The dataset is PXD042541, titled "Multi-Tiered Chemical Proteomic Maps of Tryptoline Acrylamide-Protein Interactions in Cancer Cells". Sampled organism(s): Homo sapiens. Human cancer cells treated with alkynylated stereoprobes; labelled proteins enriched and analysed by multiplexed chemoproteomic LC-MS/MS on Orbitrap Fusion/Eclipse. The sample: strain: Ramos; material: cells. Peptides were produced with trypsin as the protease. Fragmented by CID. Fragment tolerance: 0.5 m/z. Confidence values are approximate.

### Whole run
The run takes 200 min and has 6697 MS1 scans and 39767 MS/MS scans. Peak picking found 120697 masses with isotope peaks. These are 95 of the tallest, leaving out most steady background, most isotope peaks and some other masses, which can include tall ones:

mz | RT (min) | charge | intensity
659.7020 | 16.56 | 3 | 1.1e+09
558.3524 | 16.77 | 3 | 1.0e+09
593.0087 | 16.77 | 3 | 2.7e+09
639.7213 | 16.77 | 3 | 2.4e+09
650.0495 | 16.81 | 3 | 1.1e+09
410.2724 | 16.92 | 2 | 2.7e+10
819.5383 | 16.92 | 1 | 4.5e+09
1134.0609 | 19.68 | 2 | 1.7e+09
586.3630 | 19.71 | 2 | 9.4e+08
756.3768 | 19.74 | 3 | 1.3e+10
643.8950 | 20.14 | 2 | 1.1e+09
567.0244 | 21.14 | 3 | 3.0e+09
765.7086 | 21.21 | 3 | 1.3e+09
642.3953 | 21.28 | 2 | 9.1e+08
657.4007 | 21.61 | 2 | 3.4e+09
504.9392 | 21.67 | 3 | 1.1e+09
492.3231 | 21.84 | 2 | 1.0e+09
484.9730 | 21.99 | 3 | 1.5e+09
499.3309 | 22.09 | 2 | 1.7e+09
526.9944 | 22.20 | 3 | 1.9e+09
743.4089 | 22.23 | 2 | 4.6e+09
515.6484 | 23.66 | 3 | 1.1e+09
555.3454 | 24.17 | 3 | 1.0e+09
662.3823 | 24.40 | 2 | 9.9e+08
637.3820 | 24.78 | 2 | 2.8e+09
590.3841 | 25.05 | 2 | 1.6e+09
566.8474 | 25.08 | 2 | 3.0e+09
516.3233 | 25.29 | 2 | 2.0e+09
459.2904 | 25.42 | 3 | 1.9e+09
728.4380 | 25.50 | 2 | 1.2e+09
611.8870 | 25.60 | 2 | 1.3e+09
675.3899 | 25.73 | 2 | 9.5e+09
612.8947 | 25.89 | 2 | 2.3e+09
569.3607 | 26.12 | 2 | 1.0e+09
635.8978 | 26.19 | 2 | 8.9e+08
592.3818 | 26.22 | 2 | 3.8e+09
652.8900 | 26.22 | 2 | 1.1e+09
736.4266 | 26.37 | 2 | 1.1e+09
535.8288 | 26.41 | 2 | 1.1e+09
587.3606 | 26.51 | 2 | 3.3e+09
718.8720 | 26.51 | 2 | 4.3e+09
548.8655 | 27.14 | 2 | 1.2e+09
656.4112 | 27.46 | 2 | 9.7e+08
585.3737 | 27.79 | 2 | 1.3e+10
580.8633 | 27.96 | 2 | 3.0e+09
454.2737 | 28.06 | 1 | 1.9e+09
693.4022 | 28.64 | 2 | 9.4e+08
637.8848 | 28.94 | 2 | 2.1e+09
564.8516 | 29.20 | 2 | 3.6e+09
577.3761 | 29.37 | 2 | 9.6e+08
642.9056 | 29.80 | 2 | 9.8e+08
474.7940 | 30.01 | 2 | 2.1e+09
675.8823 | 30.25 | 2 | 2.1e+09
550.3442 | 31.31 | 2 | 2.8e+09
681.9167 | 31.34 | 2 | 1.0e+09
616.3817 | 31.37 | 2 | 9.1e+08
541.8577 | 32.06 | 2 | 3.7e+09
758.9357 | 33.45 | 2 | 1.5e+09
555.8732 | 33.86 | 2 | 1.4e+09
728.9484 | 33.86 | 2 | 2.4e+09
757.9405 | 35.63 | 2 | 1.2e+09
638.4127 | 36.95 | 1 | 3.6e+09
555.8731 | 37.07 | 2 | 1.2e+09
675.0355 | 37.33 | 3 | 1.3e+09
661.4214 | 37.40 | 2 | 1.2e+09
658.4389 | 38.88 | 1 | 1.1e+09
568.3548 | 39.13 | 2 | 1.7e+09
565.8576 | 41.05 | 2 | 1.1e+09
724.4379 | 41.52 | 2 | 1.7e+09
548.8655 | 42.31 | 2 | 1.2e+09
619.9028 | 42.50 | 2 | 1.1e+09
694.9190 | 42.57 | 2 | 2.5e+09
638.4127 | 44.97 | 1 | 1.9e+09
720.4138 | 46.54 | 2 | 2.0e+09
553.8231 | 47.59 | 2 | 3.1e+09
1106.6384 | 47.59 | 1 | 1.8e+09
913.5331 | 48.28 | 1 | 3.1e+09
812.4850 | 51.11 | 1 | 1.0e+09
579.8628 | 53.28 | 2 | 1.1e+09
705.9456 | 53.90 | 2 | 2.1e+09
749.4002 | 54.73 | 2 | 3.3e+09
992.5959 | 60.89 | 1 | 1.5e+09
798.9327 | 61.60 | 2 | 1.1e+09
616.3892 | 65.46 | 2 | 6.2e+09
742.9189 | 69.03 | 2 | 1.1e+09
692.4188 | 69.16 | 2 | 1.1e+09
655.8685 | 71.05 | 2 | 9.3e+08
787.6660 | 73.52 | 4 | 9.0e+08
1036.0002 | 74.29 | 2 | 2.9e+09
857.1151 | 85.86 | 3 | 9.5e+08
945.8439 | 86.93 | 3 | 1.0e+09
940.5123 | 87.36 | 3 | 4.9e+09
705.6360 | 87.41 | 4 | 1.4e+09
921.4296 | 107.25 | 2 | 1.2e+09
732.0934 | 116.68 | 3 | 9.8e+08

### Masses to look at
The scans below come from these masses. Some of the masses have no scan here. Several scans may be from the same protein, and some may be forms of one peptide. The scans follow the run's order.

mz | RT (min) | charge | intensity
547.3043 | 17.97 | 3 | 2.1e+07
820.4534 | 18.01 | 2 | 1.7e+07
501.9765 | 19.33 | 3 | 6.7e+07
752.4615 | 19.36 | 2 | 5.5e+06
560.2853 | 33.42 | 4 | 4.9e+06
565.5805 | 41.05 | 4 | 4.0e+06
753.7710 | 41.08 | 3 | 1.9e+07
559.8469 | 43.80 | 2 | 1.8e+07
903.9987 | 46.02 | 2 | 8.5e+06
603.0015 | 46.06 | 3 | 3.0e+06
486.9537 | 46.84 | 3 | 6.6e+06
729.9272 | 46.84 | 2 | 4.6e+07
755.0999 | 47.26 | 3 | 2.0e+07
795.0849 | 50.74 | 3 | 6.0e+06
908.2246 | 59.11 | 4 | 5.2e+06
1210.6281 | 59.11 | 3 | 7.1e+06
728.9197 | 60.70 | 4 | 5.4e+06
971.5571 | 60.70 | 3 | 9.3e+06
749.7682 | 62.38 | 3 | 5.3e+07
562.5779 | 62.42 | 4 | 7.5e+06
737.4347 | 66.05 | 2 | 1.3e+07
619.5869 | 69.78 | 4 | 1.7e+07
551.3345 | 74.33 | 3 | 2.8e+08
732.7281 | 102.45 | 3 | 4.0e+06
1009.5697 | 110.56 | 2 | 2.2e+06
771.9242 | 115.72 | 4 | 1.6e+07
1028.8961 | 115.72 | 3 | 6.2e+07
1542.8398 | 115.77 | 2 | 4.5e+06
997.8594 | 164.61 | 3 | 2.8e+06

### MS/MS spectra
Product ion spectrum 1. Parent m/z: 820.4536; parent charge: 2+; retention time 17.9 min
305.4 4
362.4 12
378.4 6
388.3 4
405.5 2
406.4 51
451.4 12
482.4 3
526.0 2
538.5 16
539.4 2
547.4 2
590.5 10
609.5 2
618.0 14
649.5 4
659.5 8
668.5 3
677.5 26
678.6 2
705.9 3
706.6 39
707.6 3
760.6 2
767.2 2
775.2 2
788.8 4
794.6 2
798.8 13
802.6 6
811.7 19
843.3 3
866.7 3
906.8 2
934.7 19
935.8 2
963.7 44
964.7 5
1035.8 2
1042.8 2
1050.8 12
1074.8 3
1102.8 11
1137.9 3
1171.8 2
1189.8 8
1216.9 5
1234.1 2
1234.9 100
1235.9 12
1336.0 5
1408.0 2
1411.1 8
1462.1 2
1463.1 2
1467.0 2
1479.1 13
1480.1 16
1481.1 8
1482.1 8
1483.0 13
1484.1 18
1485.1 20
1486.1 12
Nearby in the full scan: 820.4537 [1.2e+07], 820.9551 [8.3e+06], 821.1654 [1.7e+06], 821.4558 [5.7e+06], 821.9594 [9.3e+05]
Candidates:
1. [TMTpro]-TPSSPC[Carbamidomethyl]PASK[TMTpro]	high, 99%
Fragment matches:
378.4 → a1
406.4 → b1
451.4 → y1
482.4 → y6²⁺
526.0 → y7²⁺
538.5 → y2
539.4 → y2 M+1
590.5 → b3
609.5 → y3
618.0 → y9²⁺
649.5 → a4
659.5 → b4-H2O
677.5 → b4
678.6 → b4 M+1
706.6 → y4
707.6 → y4 M+1
811.7 → precursor-H2O²⁺
866.7 → y5
906.8 → a6
934.7 → b6
935.8 → b6 M+1
963.7 → y6
964.7 → y6 M+1
1050.8 → y7
1074.8 → a8
1102.8 → b8
1137.9 → y8
1171.8 → b9-H2O
1189.8 → b9
1216.9 → y9-H2O
1234.9 → y9
1235.9 → y9 M+1

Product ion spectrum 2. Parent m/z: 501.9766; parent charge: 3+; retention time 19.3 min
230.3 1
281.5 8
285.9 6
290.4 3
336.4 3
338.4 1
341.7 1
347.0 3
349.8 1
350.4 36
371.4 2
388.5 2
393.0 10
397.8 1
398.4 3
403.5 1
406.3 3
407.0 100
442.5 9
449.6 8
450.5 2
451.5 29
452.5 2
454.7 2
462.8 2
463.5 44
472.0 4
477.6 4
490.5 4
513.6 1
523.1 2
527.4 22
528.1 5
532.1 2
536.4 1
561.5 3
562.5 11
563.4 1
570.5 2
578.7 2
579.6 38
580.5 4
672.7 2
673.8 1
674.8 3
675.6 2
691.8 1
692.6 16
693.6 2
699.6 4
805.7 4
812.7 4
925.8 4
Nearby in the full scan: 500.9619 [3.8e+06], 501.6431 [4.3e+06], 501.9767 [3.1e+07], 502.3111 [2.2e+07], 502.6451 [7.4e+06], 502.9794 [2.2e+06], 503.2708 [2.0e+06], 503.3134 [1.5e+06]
Candidates:
1. [TMTpro]-HQELLQK[TMTpro]	high, 99%
Fragment matches:
285.9 → b2²⁺
290.4 → y2²⁺
347.0 → y3²⁺
350.4 → b3²⁺
407.0 → b4²⁺
442.5 → b1
451.5 → y1
452.5 → y1 M+1
463.5 → b5²⁺
527.4 → b6²⁺
561.5 → y2-H2O
562.5 → y2-NH3
563.4 → y2-NH3 M+1
570.5 → b2
579.6 → y2
580.5 → y2 M+1
692.6 → y3
693.6 → y3 M+1
699.6 → b3
805.7 → y4
812.7 → b4
925.8 → b5

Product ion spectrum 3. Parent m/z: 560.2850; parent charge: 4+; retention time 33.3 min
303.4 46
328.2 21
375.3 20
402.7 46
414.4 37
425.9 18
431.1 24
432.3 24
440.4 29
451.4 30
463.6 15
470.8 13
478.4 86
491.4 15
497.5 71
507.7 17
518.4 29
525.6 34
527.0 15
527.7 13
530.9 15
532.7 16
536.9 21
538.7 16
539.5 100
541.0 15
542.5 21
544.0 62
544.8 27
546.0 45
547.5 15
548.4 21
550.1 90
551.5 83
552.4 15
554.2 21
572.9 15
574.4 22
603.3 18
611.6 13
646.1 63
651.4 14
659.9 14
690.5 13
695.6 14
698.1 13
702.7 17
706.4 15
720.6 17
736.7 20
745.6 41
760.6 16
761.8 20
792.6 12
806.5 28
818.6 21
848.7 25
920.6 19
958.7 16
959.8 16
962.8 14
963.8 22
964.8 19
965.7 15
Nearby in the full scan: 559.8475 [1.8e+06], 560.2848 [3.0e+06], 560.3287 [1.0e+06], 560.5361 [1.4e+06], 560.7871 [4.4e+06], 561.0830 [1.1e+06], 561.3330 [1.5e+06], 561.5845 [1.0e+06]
Candidates:
1. [TMTpro]-NVHGDIHAGLNGWMEQR	high, 99%
Fragment matches:
303.4 → y2
402.7 → b9³⁺
414.4 → b5²⁺
470.8 → b6²⁺
478.4 → b11³⁺
497.5 → b12³⁺
518.4 → b2
539.5 → b7²⁺
546.0 → y9²⁺
603.3 → b9²⁺ or b14³⁺
646.1 → b15³⁺
659.9 → b10²⁺
706.4 → y12²⁺
745.6 → b12²⁺
792.6 → y14²⁺
806.5 → y6
920.6 → y7

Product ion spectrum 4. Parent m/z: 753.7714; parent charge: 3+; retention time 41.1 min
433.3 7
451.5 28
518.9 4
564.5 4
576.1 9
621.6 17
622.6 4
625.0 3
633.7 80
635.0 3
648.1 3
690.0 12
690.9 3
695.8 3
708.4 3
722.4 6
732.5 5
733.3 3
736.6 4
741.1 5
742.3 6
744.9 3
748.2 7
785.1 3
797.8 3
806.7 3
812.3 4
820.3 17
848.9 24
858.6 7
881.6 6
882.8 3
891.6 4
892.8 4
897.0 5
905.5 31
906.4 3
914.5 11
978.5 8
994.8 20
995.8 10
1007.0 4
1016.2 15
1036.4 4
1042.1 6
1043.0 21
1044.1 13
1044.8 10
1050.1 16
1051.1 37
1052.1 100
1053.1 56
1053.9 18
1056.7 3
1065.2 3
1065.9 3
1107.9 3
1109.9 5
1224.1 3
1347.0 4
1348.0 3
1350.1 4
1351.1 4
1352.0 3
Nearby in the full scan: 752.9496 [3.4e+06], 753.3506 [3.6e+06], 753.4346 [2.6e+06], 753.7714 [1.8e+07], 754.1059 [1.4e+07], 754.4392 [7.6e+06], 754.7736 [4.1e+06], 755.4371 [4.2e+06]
Candidates:
1. [TMTpro]-QGNK[TMTpro]NDLEMGIK[TMTpro]	high, 98%
Fragment matches:
451.5 → y1
564.5 → y2
576.1 → b5²⁺
621.6 → y3
622.6 → y3 M+1
633.7 → b6²⁺
690.0 → b7²⁺
820.3 → b9²⁺
848.9 → b10²⁺
881.6 → y5
882.8 → y5 M+1
914.5 → y11²⁺
994.8 → y6
995.8 → y6 M+1
1109.9 → y7

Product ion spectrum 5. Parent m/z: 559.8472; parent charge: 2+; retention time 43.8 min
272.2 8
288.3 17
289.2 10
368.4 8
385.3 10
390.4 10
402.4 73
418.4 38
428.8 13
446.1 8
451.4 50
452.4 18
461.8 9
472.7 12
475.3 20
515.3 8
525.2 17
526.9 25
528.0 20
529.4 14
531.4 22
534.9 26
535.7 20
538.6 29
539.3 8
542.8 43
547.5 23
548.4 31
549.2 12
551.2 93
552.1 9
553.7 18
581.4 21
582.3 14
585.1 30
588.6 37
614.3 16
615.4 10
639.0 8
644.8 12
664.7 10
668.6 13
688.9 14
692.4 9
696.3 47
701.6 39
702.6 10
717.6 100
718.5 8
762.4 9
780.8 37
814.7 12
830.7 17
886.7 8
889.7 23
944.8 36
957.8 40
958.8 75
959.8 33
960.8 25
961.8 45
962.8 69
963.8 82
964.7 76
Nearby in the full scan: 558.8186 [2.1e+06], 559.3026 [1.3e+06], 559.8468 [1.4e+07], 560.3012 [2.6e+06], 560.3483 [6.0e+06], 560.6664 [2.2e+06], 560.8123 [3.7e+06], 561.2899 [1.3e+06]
Candidates:
1. [TMTpro]-LLIDQGR	very low, 15%
2. [TMTpro]-ILVAENR	very low, 15%
3. something else	medium, 70%
Fragment matches, assuming the first:
390.4 → a1
418.4 → b1
475.3 → y4
531.4 → b2
551.2 → precursor-H2O²⁺
588.6 → y5
644.8 → b3
701.6 → y6
702.6 → y6 M+1
944.8 → b6

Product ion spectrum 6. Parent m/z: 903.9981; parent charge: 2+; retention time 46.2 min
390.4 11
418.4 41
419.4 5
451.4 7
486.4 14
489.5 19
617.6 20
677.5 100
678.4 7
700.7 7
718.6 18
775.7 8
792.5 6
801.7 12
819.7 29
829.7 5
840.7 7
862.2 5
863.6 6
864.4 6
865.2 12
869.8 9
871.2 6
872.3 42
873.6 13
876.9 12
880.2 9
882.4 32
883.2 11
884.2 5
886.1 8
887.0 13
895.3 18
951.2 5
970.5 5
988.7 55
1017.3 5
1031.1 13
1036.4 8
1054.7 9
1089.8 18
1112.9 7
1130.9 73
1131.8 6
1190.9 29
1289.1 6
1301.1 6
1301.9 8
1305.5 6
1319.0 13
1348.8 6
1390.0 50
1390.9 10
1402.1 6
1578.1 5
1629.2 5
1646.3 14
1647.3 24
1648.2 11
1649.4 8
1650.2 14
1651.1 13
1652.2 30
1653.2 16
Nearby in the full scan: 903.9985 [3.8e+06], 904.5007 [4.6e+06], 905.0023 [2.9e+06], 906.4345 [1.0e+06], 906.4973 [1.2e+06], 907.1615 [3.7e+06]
Candidates:
1. [TMTpro]-LAQTTPVDSALGSSR	high, 99%
Fragment matches:
390.4 → a1
418.4 → b1
419.4 → b1 M+1
489.5 → b2
617.6 → b3
677.5 → y7
678.4 → y7 M+1
700.7 → b4-H2O
718.6 → b4
792.5 → y8
801.7 → b5-H2O
819.7 → b5
873.6 → y9-H2O
895.3 → precursor-H2O²⁺
988.7 → y10
1089.8 → y11
1112.9 → b8-H2O
1130.9 → b8
1131.8 → b8 M+1
1190.9 → y12
1289.1 → b10
1319.0 → y13
1390.0 → y14
1390.9 → y14 M+1
1402.1 → b11

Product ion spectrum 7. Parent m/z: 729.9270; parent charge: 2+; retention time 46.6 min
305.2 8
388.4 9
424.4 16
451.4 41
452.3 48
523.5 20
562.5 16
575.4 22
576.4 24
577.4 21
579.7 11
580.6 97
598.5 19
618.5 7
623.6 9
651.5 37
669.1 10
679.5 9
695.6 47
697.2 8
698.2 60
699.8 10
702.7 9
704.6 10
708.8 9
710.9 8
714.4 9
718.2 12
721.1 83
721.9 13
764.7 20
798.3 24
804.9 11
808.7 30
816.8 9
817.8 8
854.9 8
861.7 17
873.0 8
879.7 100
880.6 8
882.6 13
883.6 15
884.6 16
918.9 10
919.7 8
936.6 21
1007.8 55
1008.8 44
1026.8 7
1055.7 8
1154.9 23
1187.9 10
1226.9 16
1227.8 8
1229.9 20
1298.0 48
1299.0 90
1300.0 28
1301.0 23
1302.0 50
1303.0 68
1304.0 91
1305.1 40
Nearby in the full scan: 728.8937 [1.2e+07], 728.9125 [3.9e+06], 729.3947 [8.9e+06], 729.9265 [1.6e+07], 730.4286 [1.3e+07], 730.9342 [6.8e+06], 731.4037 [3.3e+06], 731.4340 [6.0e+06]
Candidates:
1. [TMTpro]-FAQIDEK[TMTpro]	high, 99%
Fragment matches:
424.4 → a1
451.4 → y1
452.3 → b1
523.5 → b2
562.5 → y2-H2O
580.6 → y2
623.6 → a3
651.5 → b3
695.6 → y3
721.1 → precursor-H2O²⁺
764.7 → b4
808.7 → y4
861.7 → b5-H2O
879.7 → b5
880.6 → b5 M+1
919.7 → y5-NH3
936.6 → y5
1007.8 → y6

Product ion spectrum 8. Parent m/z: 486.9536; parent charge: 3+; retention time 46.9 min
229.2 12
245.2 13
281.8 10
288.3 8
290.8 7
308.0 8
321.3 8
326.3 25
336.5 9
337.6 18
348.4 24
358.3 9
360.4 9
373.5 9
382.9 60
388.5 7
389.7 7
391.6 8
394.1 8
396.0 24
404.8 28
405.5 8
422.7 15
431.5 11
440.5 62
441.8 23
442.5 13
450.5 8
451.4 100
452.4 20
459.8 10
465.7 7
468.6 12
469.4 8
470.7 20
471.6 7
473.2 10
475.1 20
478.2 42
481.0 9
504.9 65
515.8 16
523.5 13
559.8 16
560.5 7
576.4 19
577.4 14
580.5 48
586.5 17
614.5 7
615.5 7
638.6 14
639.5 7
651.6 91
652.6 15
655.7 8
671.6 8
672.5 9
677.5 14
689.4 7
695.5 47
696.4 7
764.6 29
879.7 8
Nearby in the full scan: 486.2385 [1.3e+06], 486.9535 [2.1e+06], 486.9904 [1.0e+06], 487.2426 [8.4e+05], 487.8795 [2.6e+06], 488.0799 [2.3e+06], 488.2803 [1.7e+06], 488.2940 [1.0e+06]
Same neutral mass as scan 7, in a different charge state and at about the same time. Recurring here: scan 7's b2, b3, b4, b5, y1, y2 and y3.
Candidates:
1. [TMTpro]-FAQIDEK[TMTpro]	high, 99%
Fragment matches:
290.8 → y2²⁺
348.4 → y3²⁺
382.9 → b4²⁺
404.8 → y4²⁺
431.5 → b5-H2O²⁺
440.5 → b5²⁺
451.4 → y1
523.5 → b2
580.5 → y2
651.6 → b3
652.6 → b3 M+1
677.5 → y3-H2O
695.5 → y3
696.4 → y3 M+1
764.6 → b4
879.7 → b5

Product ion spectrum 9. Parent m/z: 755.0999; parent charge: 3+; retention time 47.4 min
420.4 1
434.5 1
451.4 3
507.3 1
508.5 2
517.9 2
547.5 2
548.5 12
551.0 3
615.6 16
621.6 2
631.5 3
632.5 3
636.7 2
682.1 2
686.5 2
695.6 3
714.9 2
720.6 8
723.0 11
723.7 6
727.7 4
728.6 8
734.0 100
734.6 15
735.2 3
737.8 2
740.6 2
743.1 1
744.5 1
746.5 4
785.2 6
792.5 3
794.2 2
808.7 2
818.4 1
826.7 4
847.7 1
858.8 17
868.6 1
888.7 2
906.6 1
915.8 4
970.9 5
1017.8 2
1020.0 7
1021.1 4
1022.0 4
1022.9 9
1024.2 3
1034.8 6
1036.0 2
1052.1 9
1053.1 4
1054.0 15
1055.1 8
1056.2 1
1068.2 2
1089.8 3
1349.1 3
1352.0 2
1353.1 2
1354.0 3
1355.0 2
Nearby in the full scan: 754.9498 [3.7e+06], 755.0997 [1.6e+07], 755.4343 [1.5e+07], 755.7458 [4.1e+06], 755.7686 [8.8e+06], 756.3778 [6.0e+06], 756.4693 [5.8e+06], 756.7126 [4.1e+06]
Candidates:
1. [TMTpro]-EFSK[TMTpro]EPELM[Oxidation]PK[TMTpro]	high, 99%
Fragment matches:
451.4 → y1
548.5 → y2
551.0 → b4²⁺
615.6 → b5²⁺
728.6 → b7²⁺
785.2 → b8²⁺
858.8 → b9²⁺
915.8 → y10²⁺
1034.8 → y6

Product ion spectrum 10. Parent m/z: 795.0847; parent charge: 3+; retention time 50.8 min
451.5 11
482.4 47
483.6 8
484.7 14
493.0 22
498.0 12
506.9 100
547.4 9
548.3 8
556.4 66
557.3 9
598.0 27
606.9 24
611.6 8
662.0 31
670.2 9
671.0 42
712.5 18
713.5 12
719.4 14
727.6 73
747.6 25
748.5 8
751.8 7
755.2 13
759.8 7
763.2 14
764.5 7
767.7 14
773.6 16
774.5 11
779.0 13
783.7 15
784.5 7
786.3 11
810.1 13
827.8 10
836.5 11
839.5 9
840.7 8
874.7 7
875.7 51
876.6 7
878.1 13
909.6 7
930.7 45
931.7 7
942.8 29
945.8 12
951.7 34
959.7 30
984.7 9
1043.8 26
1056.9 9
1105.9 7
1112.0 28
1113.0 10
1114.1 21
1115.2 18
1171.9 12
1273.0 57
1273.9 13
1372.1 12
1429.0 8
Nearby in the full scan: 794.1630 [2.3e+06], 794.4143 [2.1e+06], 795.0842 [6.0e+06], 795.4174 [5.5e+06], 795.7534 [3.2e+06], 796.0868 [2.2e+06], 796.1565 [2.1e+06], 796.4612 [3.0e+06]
Candidates:
1. [TMTpro]-QNAEQHVTQLMSTEPLPR	high, 99%
Fragment matches:
482.4 → y4
506.9 → b6²⁺
547.4 → b2
556.4 → b7²⁺
606.9 → b8²⁺
611.6 → y5
662.0 → b9-H2O²⁺
671.0 → b9²⁺
712.5 → y6
727.6 → b10²⁺
747.6 → b4
748.5 → b4 M+1
755.2 → y13²⁺
827.8 → b12-H2O²⁺
836.5 → b12²⁺
874.7 → y15-H2O²⁺
875.7 → b5
876.6 → b5 M+1
878.1 → b13-H2O²⁺
930.7 → y8
931.7 → y8 M+1
942.8 → b14-H2O²⁺
951.7 → b14²⁺
984.7 → a6
1043.8 → y9
1056.9 → b16²⁺
1171.9 → y10
1273.0 → y11
1273.9 → y11 M+1
1372.1 → y12

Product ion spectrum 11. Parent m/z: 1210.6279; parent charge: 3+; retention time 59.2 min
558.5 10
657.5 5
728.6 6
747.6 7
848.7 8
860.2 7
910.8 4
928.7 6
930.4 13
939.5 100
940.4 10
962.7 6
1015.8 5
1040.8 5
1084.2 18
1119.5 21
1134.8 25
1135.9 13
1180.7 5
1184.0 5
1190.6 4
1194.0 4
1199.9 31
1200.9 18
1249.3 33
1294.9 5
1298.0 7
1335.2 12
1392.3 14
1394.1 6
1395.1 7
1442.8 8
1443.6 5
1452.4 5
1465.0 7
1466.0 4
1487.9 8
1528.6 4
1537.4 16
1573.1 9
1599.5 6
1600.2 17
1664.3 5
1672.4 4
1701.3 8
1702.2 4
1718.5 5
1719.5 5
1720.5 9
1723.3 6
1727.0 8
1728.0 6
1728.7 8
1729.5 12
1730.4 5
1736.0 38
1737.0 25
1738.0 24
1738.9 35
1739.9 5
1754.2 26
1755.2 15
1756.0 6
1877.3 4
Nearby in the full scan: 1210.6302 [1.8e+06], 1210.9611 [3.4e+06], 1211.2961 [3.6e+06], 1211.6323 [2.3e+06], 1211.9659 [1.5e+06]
Candidates:
1. [TMTpro]-QSNLTNGDC[Carbamidomethyl]VASSDGTSK[TMTpro]PSSSLAVAAQLR	high, 99%
Fragment matches:
558.5 → y5
657.5 → y6
728.6 → y7
747.6 → b4
848.7 → b5
860.2 → y14²⁺
928.7 → y9
930.4 → y16-H2O²⁺
939.5 → y16²⁺
962.7 → b6
1015.8 → y10
1119.5 → y20²⁺
1134.8 → b8
1135.9 → b8 M+1
1199.9 → y12
1200.9 → y12 M+1
1294.9 → b9
1465.0 → b11
1466.0 → b11 M+1
1701.3 → y14-H2O
1728.7 → b29²⁺
1736.0 → b14-H2O
1754.2 → b14
1755.2 → b14 M+1
1877.3 → y16

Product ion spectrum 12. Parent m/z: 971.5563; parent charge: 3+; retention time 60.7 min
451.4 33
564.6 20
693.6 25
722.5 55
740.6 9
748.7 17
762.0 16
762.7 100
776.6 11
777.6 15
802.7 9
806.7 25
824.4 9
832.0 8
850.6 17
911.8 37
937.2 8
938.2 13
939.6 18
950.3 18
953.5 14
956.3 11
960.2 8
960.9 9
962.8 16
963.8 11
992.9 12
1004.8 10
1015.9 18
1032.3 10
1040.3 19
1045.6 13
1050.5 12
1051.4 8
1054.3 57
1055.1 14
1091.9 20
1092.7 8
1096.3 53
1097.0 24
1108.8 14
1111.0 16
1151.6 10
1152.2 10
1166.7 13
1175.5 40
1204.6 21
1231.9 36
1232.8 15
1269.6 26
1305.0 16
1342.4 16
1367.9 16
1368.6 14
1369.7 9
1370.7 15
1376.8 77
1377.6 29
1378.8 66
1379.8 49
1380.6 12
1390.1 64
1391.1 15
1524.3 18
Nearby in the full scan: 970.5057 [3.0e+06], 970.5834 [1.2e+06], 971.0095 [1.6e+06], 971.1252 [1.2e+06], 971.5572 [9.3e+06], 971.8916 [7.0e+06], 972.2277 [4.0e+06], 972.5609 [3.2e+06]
Candidates:
1. [TMTpro]-SNTDGALQK[TMTpro]PSNEGVIEIK[TMTpro]	high, 99%
Fragment matches:
451.4 → y1
564.6 → y2
693.6 → y3
722.5 → b4
762.7 → b9²⁺
806.7 → y4
850.6 → b6
911.8 → y11²⁺ or b12²⁺
962.8 → y6
963.8 → y6 M+1
1004.8 → b14²⁺
1032.3 → y13²⁺
1054.3 → b15²⁺
1091.9 → y7
1092.7 → y7 M+1
1096.3 → y15²⁺
1111.0 → b16²⁺
1175.5 → b17²⁺
1204.6 → y17²⁺
1231.9 → b18²⁺
1390.1 → y10
1391.1 → y10 M+1

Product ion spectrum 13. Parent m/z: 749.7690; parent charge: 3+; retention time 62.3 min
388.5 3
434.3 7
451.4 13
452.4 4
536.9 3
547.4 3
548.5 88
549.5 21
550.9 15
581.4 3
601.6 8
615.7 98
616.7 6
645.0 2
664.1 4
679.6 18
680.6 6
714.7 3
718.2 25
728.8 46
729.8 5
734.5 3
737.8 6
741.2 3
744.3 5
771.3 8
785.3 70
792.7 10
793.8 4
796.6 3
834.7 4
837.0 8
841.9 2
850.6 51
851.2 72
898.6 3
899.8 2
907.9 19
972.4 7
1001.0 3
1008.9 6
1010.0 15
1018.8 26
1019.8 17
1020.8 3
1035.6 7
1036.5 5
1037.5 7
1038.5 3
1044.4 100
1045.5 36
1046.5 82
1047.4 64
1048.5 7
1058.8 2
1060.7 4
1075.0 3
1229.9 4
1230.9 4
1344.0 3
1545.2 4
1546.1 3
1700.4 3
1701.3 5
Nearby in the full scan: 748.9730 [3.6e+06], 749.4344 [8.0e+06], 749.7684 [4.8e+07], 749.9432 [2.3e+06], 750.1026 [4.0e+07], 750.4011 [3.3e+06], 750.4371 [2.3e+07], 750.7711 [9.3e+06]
Relative to scan 9, the neutral mass is about 15.99 Da lighter. The peaks in common include scan 9's b5²⁺, b7²⁺, b8²⁺, y1 and y2. Moved by the same mass, divided by the ion's charge: that scan's b9²⁺ to 850.6, y6 to 1018.8, y10²⁺ to 907.9.
Candidates:
1. [TMTpro]-EFSK[TMTpro]EPELMPK[TMTpro]	high, 99%
Fragment matches:
434.3 → b1
451.4 → y1
452.4 → y1 M+1
548.5 → y2
549.5 → y2 M+1
581.4 → b2
615.7 → b5²⁺
664.1 → b6²⁺
679.6 → y3
680.6 → y3 M+1
728.8 → b7²⁺
785.3 → b8²⁺
792.7 → y4
793.8 → y4 M+1
850.6 → b9²⁺
907.9 → y10²⁺
1018.8 → y6
1019.8 → y6 M+1
1229.9 → b5

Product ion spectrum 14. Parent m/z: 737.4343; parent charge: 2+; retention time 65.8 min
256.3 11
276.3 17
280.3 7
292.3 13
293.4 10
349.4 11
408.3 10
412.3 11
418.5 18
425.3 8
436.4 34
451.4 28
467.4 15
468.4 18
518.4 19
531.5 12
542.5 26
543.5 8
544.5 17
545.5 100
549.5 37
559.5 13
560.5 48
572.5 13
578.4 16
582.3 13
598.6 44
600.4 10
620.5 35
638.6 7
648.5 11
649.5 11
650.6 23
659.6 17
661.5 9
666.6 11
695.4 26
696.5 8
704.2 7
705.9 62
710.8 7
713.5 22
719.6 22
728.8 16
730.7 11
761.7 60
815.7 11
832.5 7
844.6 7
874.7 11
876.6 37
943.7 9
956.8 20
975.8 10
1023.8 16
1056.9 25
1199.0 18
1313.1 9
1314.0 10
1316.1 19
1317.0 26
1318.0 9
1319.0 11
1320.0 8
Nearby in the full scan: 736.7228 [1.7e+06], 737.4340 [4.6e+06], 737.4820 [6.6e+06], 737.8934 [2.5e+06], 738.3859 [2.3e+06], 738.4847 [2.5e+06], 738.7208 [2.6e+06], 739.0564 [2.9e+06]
Candidates:
1. [TMTpro]-LLQAPELETR	fairly high, 90%
Fragment matches:
276.3 → y2
408.3 → y7²⁺
418.5 → b1
518.4 → y4
531.5 → b2
659.6 → b3
713.5 → b4-NH3
728.8 → precursor-H2O²⁺
730.7 → b4
815.7 → y7
943.7 → y8
956.8 → b6
1056.9 → y9
1199.0 → b8

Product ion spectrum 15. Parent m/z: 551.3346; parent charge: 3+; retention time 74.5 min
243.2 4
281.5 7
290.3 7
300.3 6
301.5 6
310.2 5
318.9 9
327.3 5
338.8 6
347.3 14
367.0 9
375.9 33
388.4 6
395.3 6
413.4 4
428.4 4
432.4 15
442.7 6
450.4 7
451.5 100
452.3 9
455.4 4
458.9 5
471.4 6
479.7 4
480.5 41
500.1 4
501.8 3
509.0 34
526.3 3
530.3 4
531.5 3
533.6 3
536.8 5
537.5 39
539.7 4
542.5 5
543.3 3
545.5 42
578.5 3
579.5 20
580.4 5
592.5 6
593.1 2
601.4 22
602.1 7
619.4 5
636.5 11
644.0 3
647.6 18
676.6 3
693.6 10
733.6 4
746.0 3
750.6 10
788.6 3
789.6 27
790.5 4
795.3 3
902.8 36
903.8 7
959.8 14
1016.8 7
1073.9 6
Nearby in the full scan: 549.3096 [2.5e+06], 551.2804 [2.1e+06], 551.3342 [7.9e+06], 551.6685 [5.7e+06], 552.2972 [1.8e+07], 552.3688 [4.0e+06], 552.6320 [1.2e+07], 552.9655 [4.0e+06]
Candidates:
1. [TMTpro]-APEFPILEK[TMTpro]	low, 45%
2. something else	low, 55%
Fragment matches:
347.3 → y3²⁺
451.5 → y1
452.3 → y1 M+1
480.5 → b6²⁺
545.5 → precursor-H2O³⁺
601.4 → b8²⁺
676.6 → y3-NH3
693.6 → y3
789.6 → y4-NH3
790.5 → y4-NH3 M+1
959.8 → b6

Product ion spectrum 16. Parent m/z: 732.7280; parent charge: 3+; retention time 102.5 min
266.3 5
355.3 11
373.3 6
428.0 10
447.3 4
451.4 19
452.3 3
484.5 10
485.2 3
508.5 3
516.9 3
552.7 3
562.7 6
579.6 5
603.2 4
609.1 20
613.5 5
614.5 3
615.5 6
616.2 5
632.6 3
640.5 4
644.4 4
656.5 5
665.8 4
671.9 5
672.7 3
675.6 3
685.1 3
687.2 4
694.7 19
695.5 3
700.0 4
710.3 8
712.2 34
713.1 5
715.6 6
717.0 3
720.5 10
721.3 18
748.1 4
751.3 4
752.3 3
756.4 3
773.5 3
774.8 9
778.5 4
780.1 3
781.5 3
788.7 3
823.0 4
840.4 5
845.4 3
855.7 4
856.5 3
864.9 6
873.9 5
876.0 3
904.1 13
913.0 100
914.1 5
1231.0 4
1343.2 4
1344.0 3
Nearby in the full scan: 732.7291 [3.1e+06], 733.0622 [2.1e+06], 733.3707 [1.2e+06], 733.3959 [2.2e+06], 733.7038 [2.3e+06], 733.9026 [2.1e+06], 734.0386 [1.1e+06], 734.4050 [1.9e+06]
Candidates:
1. [Acetyl]-GTTAPGPIHLLELC[Carbamidomethyl]DQK[TMTpro]	fairly high, 90%
Fragment matches:
355.3 → b4-H2O
373.3 → b4
428.0 → y4²⁺
451.4 → y1
484.5 → y5²⁺
579.6 → y2
609.1 → y13³⁺
615.5 → b12²⁺
694.7 → y3
695.5 → y3 M+1

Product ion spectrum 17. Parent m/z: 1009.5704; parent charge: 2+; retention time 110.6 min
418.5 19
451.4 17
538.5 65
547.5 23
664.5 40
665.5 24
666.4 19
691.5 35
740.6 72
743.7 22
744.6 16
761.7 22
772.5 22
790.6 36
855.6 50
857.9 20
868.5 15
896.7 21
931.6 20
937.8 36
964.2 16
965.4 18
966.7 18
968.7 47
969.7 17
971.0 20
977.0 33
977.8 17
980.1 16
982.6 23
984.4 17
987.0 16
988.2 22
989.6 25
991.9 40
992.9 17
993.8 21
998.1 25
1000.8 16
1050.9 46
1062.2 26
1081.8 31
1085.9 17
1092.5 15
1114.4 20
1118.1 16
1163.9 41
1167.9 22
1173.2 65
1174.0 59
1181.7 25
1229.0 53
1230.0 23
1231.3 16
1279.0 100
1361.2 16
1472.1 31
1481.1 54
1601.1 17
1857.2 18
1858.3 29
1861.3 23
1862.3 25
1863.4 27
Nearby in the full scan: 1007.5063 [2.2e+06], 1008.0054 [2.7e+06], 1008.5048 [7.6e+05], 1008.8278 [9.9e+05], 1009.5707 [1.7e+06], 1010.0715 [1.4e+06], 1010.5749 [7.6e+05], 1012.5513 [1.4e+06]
Candidates:
1. [TMTpro]-LEGSVFLLDSDSK[TMTpro]	high, 99%
Fragment matches:
418.5 → b1
451.4 → y1
538.5 → y2
547.5 → b2
664.5 → y9²⁺
691.5 → b4
740.6 → y4
772.5 → b5-H2O
790.6 → b5
855.6 → y5
937.8 → b6
968.7 → y6
969.7 → y6 M+1
1000.8 → precursor-H2O²⁺
1050.9 → b7
1081.8 → y7
1163.9 → b8
1229.0 → y8
1230.0 → y8 M+1
1279.0 → b9
1472.1 → y11
1481.1 → b11
1601.1 → y12

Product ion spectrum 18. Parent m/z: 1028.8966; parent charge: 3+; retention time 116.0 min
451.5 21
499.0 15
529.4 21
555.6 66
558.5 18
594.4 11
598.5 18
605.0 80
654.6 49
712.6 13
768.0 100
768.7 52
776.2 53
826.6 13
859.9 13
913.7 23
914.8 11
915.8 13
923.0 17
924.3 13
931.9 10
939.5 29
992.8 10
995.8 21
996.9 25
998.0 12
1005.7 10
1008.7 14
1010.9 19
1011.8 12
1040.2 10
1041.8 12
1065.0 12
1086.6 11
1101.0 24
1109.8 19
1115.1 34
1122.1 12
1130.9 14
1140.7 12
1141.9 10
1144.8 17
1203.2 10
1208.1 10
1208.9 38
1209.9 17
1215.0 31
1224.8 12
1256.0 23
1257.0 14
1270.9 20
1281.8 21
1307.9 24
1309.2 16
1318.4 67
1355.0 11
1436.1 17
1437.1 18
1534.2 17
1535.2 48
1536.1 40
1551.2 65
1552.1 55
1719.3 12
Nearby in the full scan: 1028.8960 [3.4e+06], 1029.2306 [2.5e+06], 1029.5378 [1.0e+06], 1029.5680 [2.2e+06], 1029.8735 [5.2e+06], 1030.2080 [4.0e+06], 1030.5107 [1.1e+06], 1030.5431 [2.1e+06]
Candidates:
1. [TMTpro]-STTSGEELVVQVPVVDVQSNNFK[TMTpro]	high, 99%
Fragment matches:
451.5 → y1
555.6 → b8²⁺
594.4 → b3
598.5 → y2
605.0 → b9²⁺
654.6 → b10²⁺
712.6 → y3
768.0 → b12²⁺
776.2 → y11²⁺
826.6 → y4
913.7 → y5
914.8 → y5 M+1
915.8 → b15²⁺
939.5 → y14²⁺
996.9 → b7
998.0 → b7 M+1
1041.8 → y6
1101.0 → y17-H2O²⁺
1109.8 → b8
1140.7 → y7
1141.9 → y7 M+1
1208.9 → b9
1209.9 → b9 M+1
1256.0 → y8
1257.0 → y8 M+1
1307.9 → b10
1355.0 → y9
1436.1 → b11
1535.2 → b12
1536.1 → b12 M+1
1551.2 → y11
1552.1 → y11 M+1

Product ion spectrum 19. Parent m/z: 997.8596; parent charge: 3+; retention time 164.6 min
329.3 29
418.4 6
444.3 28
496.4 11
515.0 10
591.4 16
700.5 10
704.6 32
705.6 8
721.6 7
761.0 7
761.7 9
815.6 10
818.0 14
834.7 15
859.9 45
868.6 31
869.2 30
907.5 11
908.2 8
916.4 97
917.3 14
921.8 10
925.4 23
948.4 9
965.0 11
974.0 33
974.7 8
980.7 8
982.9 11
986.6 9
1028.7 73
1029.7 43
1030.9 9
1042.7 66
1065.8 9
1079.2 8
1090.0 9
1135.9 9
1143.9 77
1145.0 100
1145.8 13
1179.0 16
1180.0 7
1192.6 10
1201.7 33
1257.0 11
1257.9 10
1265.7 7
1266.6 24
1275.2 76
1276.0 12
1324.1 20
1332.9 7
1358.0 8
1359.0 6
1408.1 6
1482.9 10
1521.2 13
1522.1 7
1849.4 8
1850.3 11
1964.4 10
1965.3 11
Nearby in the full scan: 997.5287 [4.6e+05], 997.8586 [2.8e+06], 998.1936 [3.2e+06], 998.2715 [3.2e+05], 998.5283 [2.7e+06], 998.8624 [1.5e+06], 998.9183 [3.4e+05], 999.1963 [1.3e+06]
Candidates:
1. [TMTpro]-LSSELSGSINDLNTLDPNLLFDPGR	high, 99%
Fragment matches:
329.3 → y3
418.4 → b1
444.3 → y4
515.0 → y9²⁺
591.4 → y5
704.6 → y6
705.6 → y6 M+1
721.6 → b4
761.0 → b12²⁺
818.0 → b13²⁺
834.7 → b5
859.9 → b14-H2O²⁺
868.6 → b14²⁺
907.5 → y16²⁺
916.4 → b15-H2O²⁺
921.8 → b6
925.4 → b15²⁺
974.0 → b16-H2O²⁺
982.9 → b16²⁺
1028.7 → y9
1029.7 → y9 M+1
1065.8 → b8
1079.2 → b18-H2O²⁺
1135.9 → b19-H2O²⁺
1143.9 → y10
1145.0 → b19²⁺
1179.0 → b9
1180.0 → b9 M+1
1257.0 → y11
1257.9 → y11 M+1
1265.7 → b21-H2O²⁺
1358.0 → y12
1359.0 → y12 M+1
1408.1 → b11

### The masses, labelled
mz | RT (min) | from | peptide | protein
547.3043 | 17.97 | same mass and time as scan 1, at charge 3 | [TMTpro]-TPSSPC[Carbamidomethyl]PASK[TMTpro] | INCENP
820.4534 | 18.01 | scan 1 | [TMTpro]-TPSSPC[Carbamidomethyl]PASK[TMTpro] | INCENP
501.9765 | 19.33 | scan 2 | [TMTpro]-HQELLQK[TMTpro] | INCENP
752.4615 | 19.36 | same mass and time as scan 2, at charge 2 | [TMTpro]-HQELLQK[TMTpro] | INCENP
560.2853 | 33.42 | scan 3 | [TMTpro]-NVHGDIHAGLNGWMEQR | FBXO30
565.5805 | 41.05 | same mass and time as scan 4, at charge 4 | [TMTpro]-QGNK[TMTpro]NDLEMGIK[TMTpro] | TOE1
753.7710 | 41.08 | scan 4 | [TMTpro]-QGNK[TMTpro]NDLEMGIK[TMTpro] | TOE1
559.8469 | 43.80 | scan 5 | [TMTpro]-LLIDQGR (only a guess) | -
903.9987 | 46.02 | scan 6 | [TMTpro]-LAQTTPVDSALGSSR | RFX7
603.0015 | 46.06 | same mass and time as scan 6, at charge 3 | [TMTpro]-LAQTTPVDSALGSSR | RFX7
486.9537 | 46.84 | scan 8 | [TMTpro]-FAQIDEK[TMTpro] | INCENP
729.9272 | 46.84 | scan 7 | [TMTpro]-FAQIDEK[TMTpro] | INCENP
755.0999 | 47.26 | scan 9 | [TMTpro]-EFSK[TMTpro]EPELM[Oxidation]PK[TMTpro] | INCENP
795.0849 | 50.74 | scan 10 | [TMTpro]-QNAEQHVTQLMSTEPLPR | INCENP
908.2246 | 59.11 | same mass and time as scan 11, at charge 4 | [TMTpro]-QSNLTNGDC[Carbamidomethyl]VASSDGTSK[TMTpro]PSSSLAVAAQLR | FBXO30
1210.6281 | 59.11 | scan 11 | [TMTpro]-QSNLTNGDC[Carbamidomethyl]VASSDGTSK[TMTpro]PSSSLAVAAQLR | FBXO30
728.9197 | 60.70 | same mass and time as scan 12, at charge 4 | [TMTpro]-SNTDGALQK[TMTpro]PSNEGVIEIK[TMTpro] | RFX7
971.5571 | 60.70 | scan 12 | [TMTpro]-SNTDGALQK[TMTpro]PSNEGVIEIK[TMTpro] | RFX7
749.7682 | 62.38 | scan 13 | [TMTpro]-EFSK[TMTpro]EPELMPK[TMTpro] | INCENP
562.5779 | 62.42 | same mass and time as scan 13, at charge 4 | [TMTpro]-EFSK[TMTpro]EPELMPK[TMTpro] | INCENP
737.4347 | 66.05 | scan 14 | [TMTpro]-LLQAPELETR | SARM1
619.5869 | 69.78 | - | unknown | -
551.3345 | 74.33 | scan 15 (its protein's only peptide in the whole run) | [TMTpro]-APEFPILEK[TMTpro] (only a guess) | BBS4, if the peptide is right (rests on one peptide)
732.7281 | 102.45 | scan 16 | [Acetyl]-GTTAPGPIHLLELC[Carbamidomethyl]DQK[TMTpro] | INCENP
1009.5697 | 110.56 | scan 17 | [TMTpro]-LEGSVFLLDSDSK[TMTpro] | RFX7
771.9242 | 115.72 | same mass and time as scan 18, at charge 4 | [TMTpro]-STTSGEELVVQVPVVDVQSNNFK[TMTpro] | TOE1
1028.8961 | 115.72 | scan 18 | [TMTpro]-STTSGEELVVQVPVVDVQSNNFK[TMTpro] | TOE1
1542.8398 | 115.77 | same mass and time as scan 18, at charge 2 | [TMTpro]-STTSGEELVVQVPVVDVQSNNFK[TMTpro] | TOE1
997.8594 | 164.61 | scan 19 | [TMTpro]-LSSELSGSINDLNTLDPNLLFDPGR | RFX7

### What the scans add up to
- Scans 1, 2, 7, 8, 9, 10, 13 and 16: 6 peptides of Inner centromere protein (INCENP, Q9NQS7). These scans cover residues 2-18, 48-58, 177-194, 478-487, 603-609 and 660-666 of its 918 residues.
- Scans 3 and 11: 2 peptides of F-box only protein 30 (FBXO30, Q8TB52). These scans cover residues 309-338 and 538-554 of its 745 residues.
- Scans 4 and 18: 2 peptides of Target of EGR1 protein 1 (TOE1, Q96GM8). These scans cover residues 23-45 and 397-408 of its 510 residues.
- Scans 6, 12, 17 and 19: 4 peptides of DNA-binding protein RFX7 (RFX7, Q2KHR2). These scans cover residues 573-591, 760-772, 984-998 and 1386-1410 of its 1460 residues.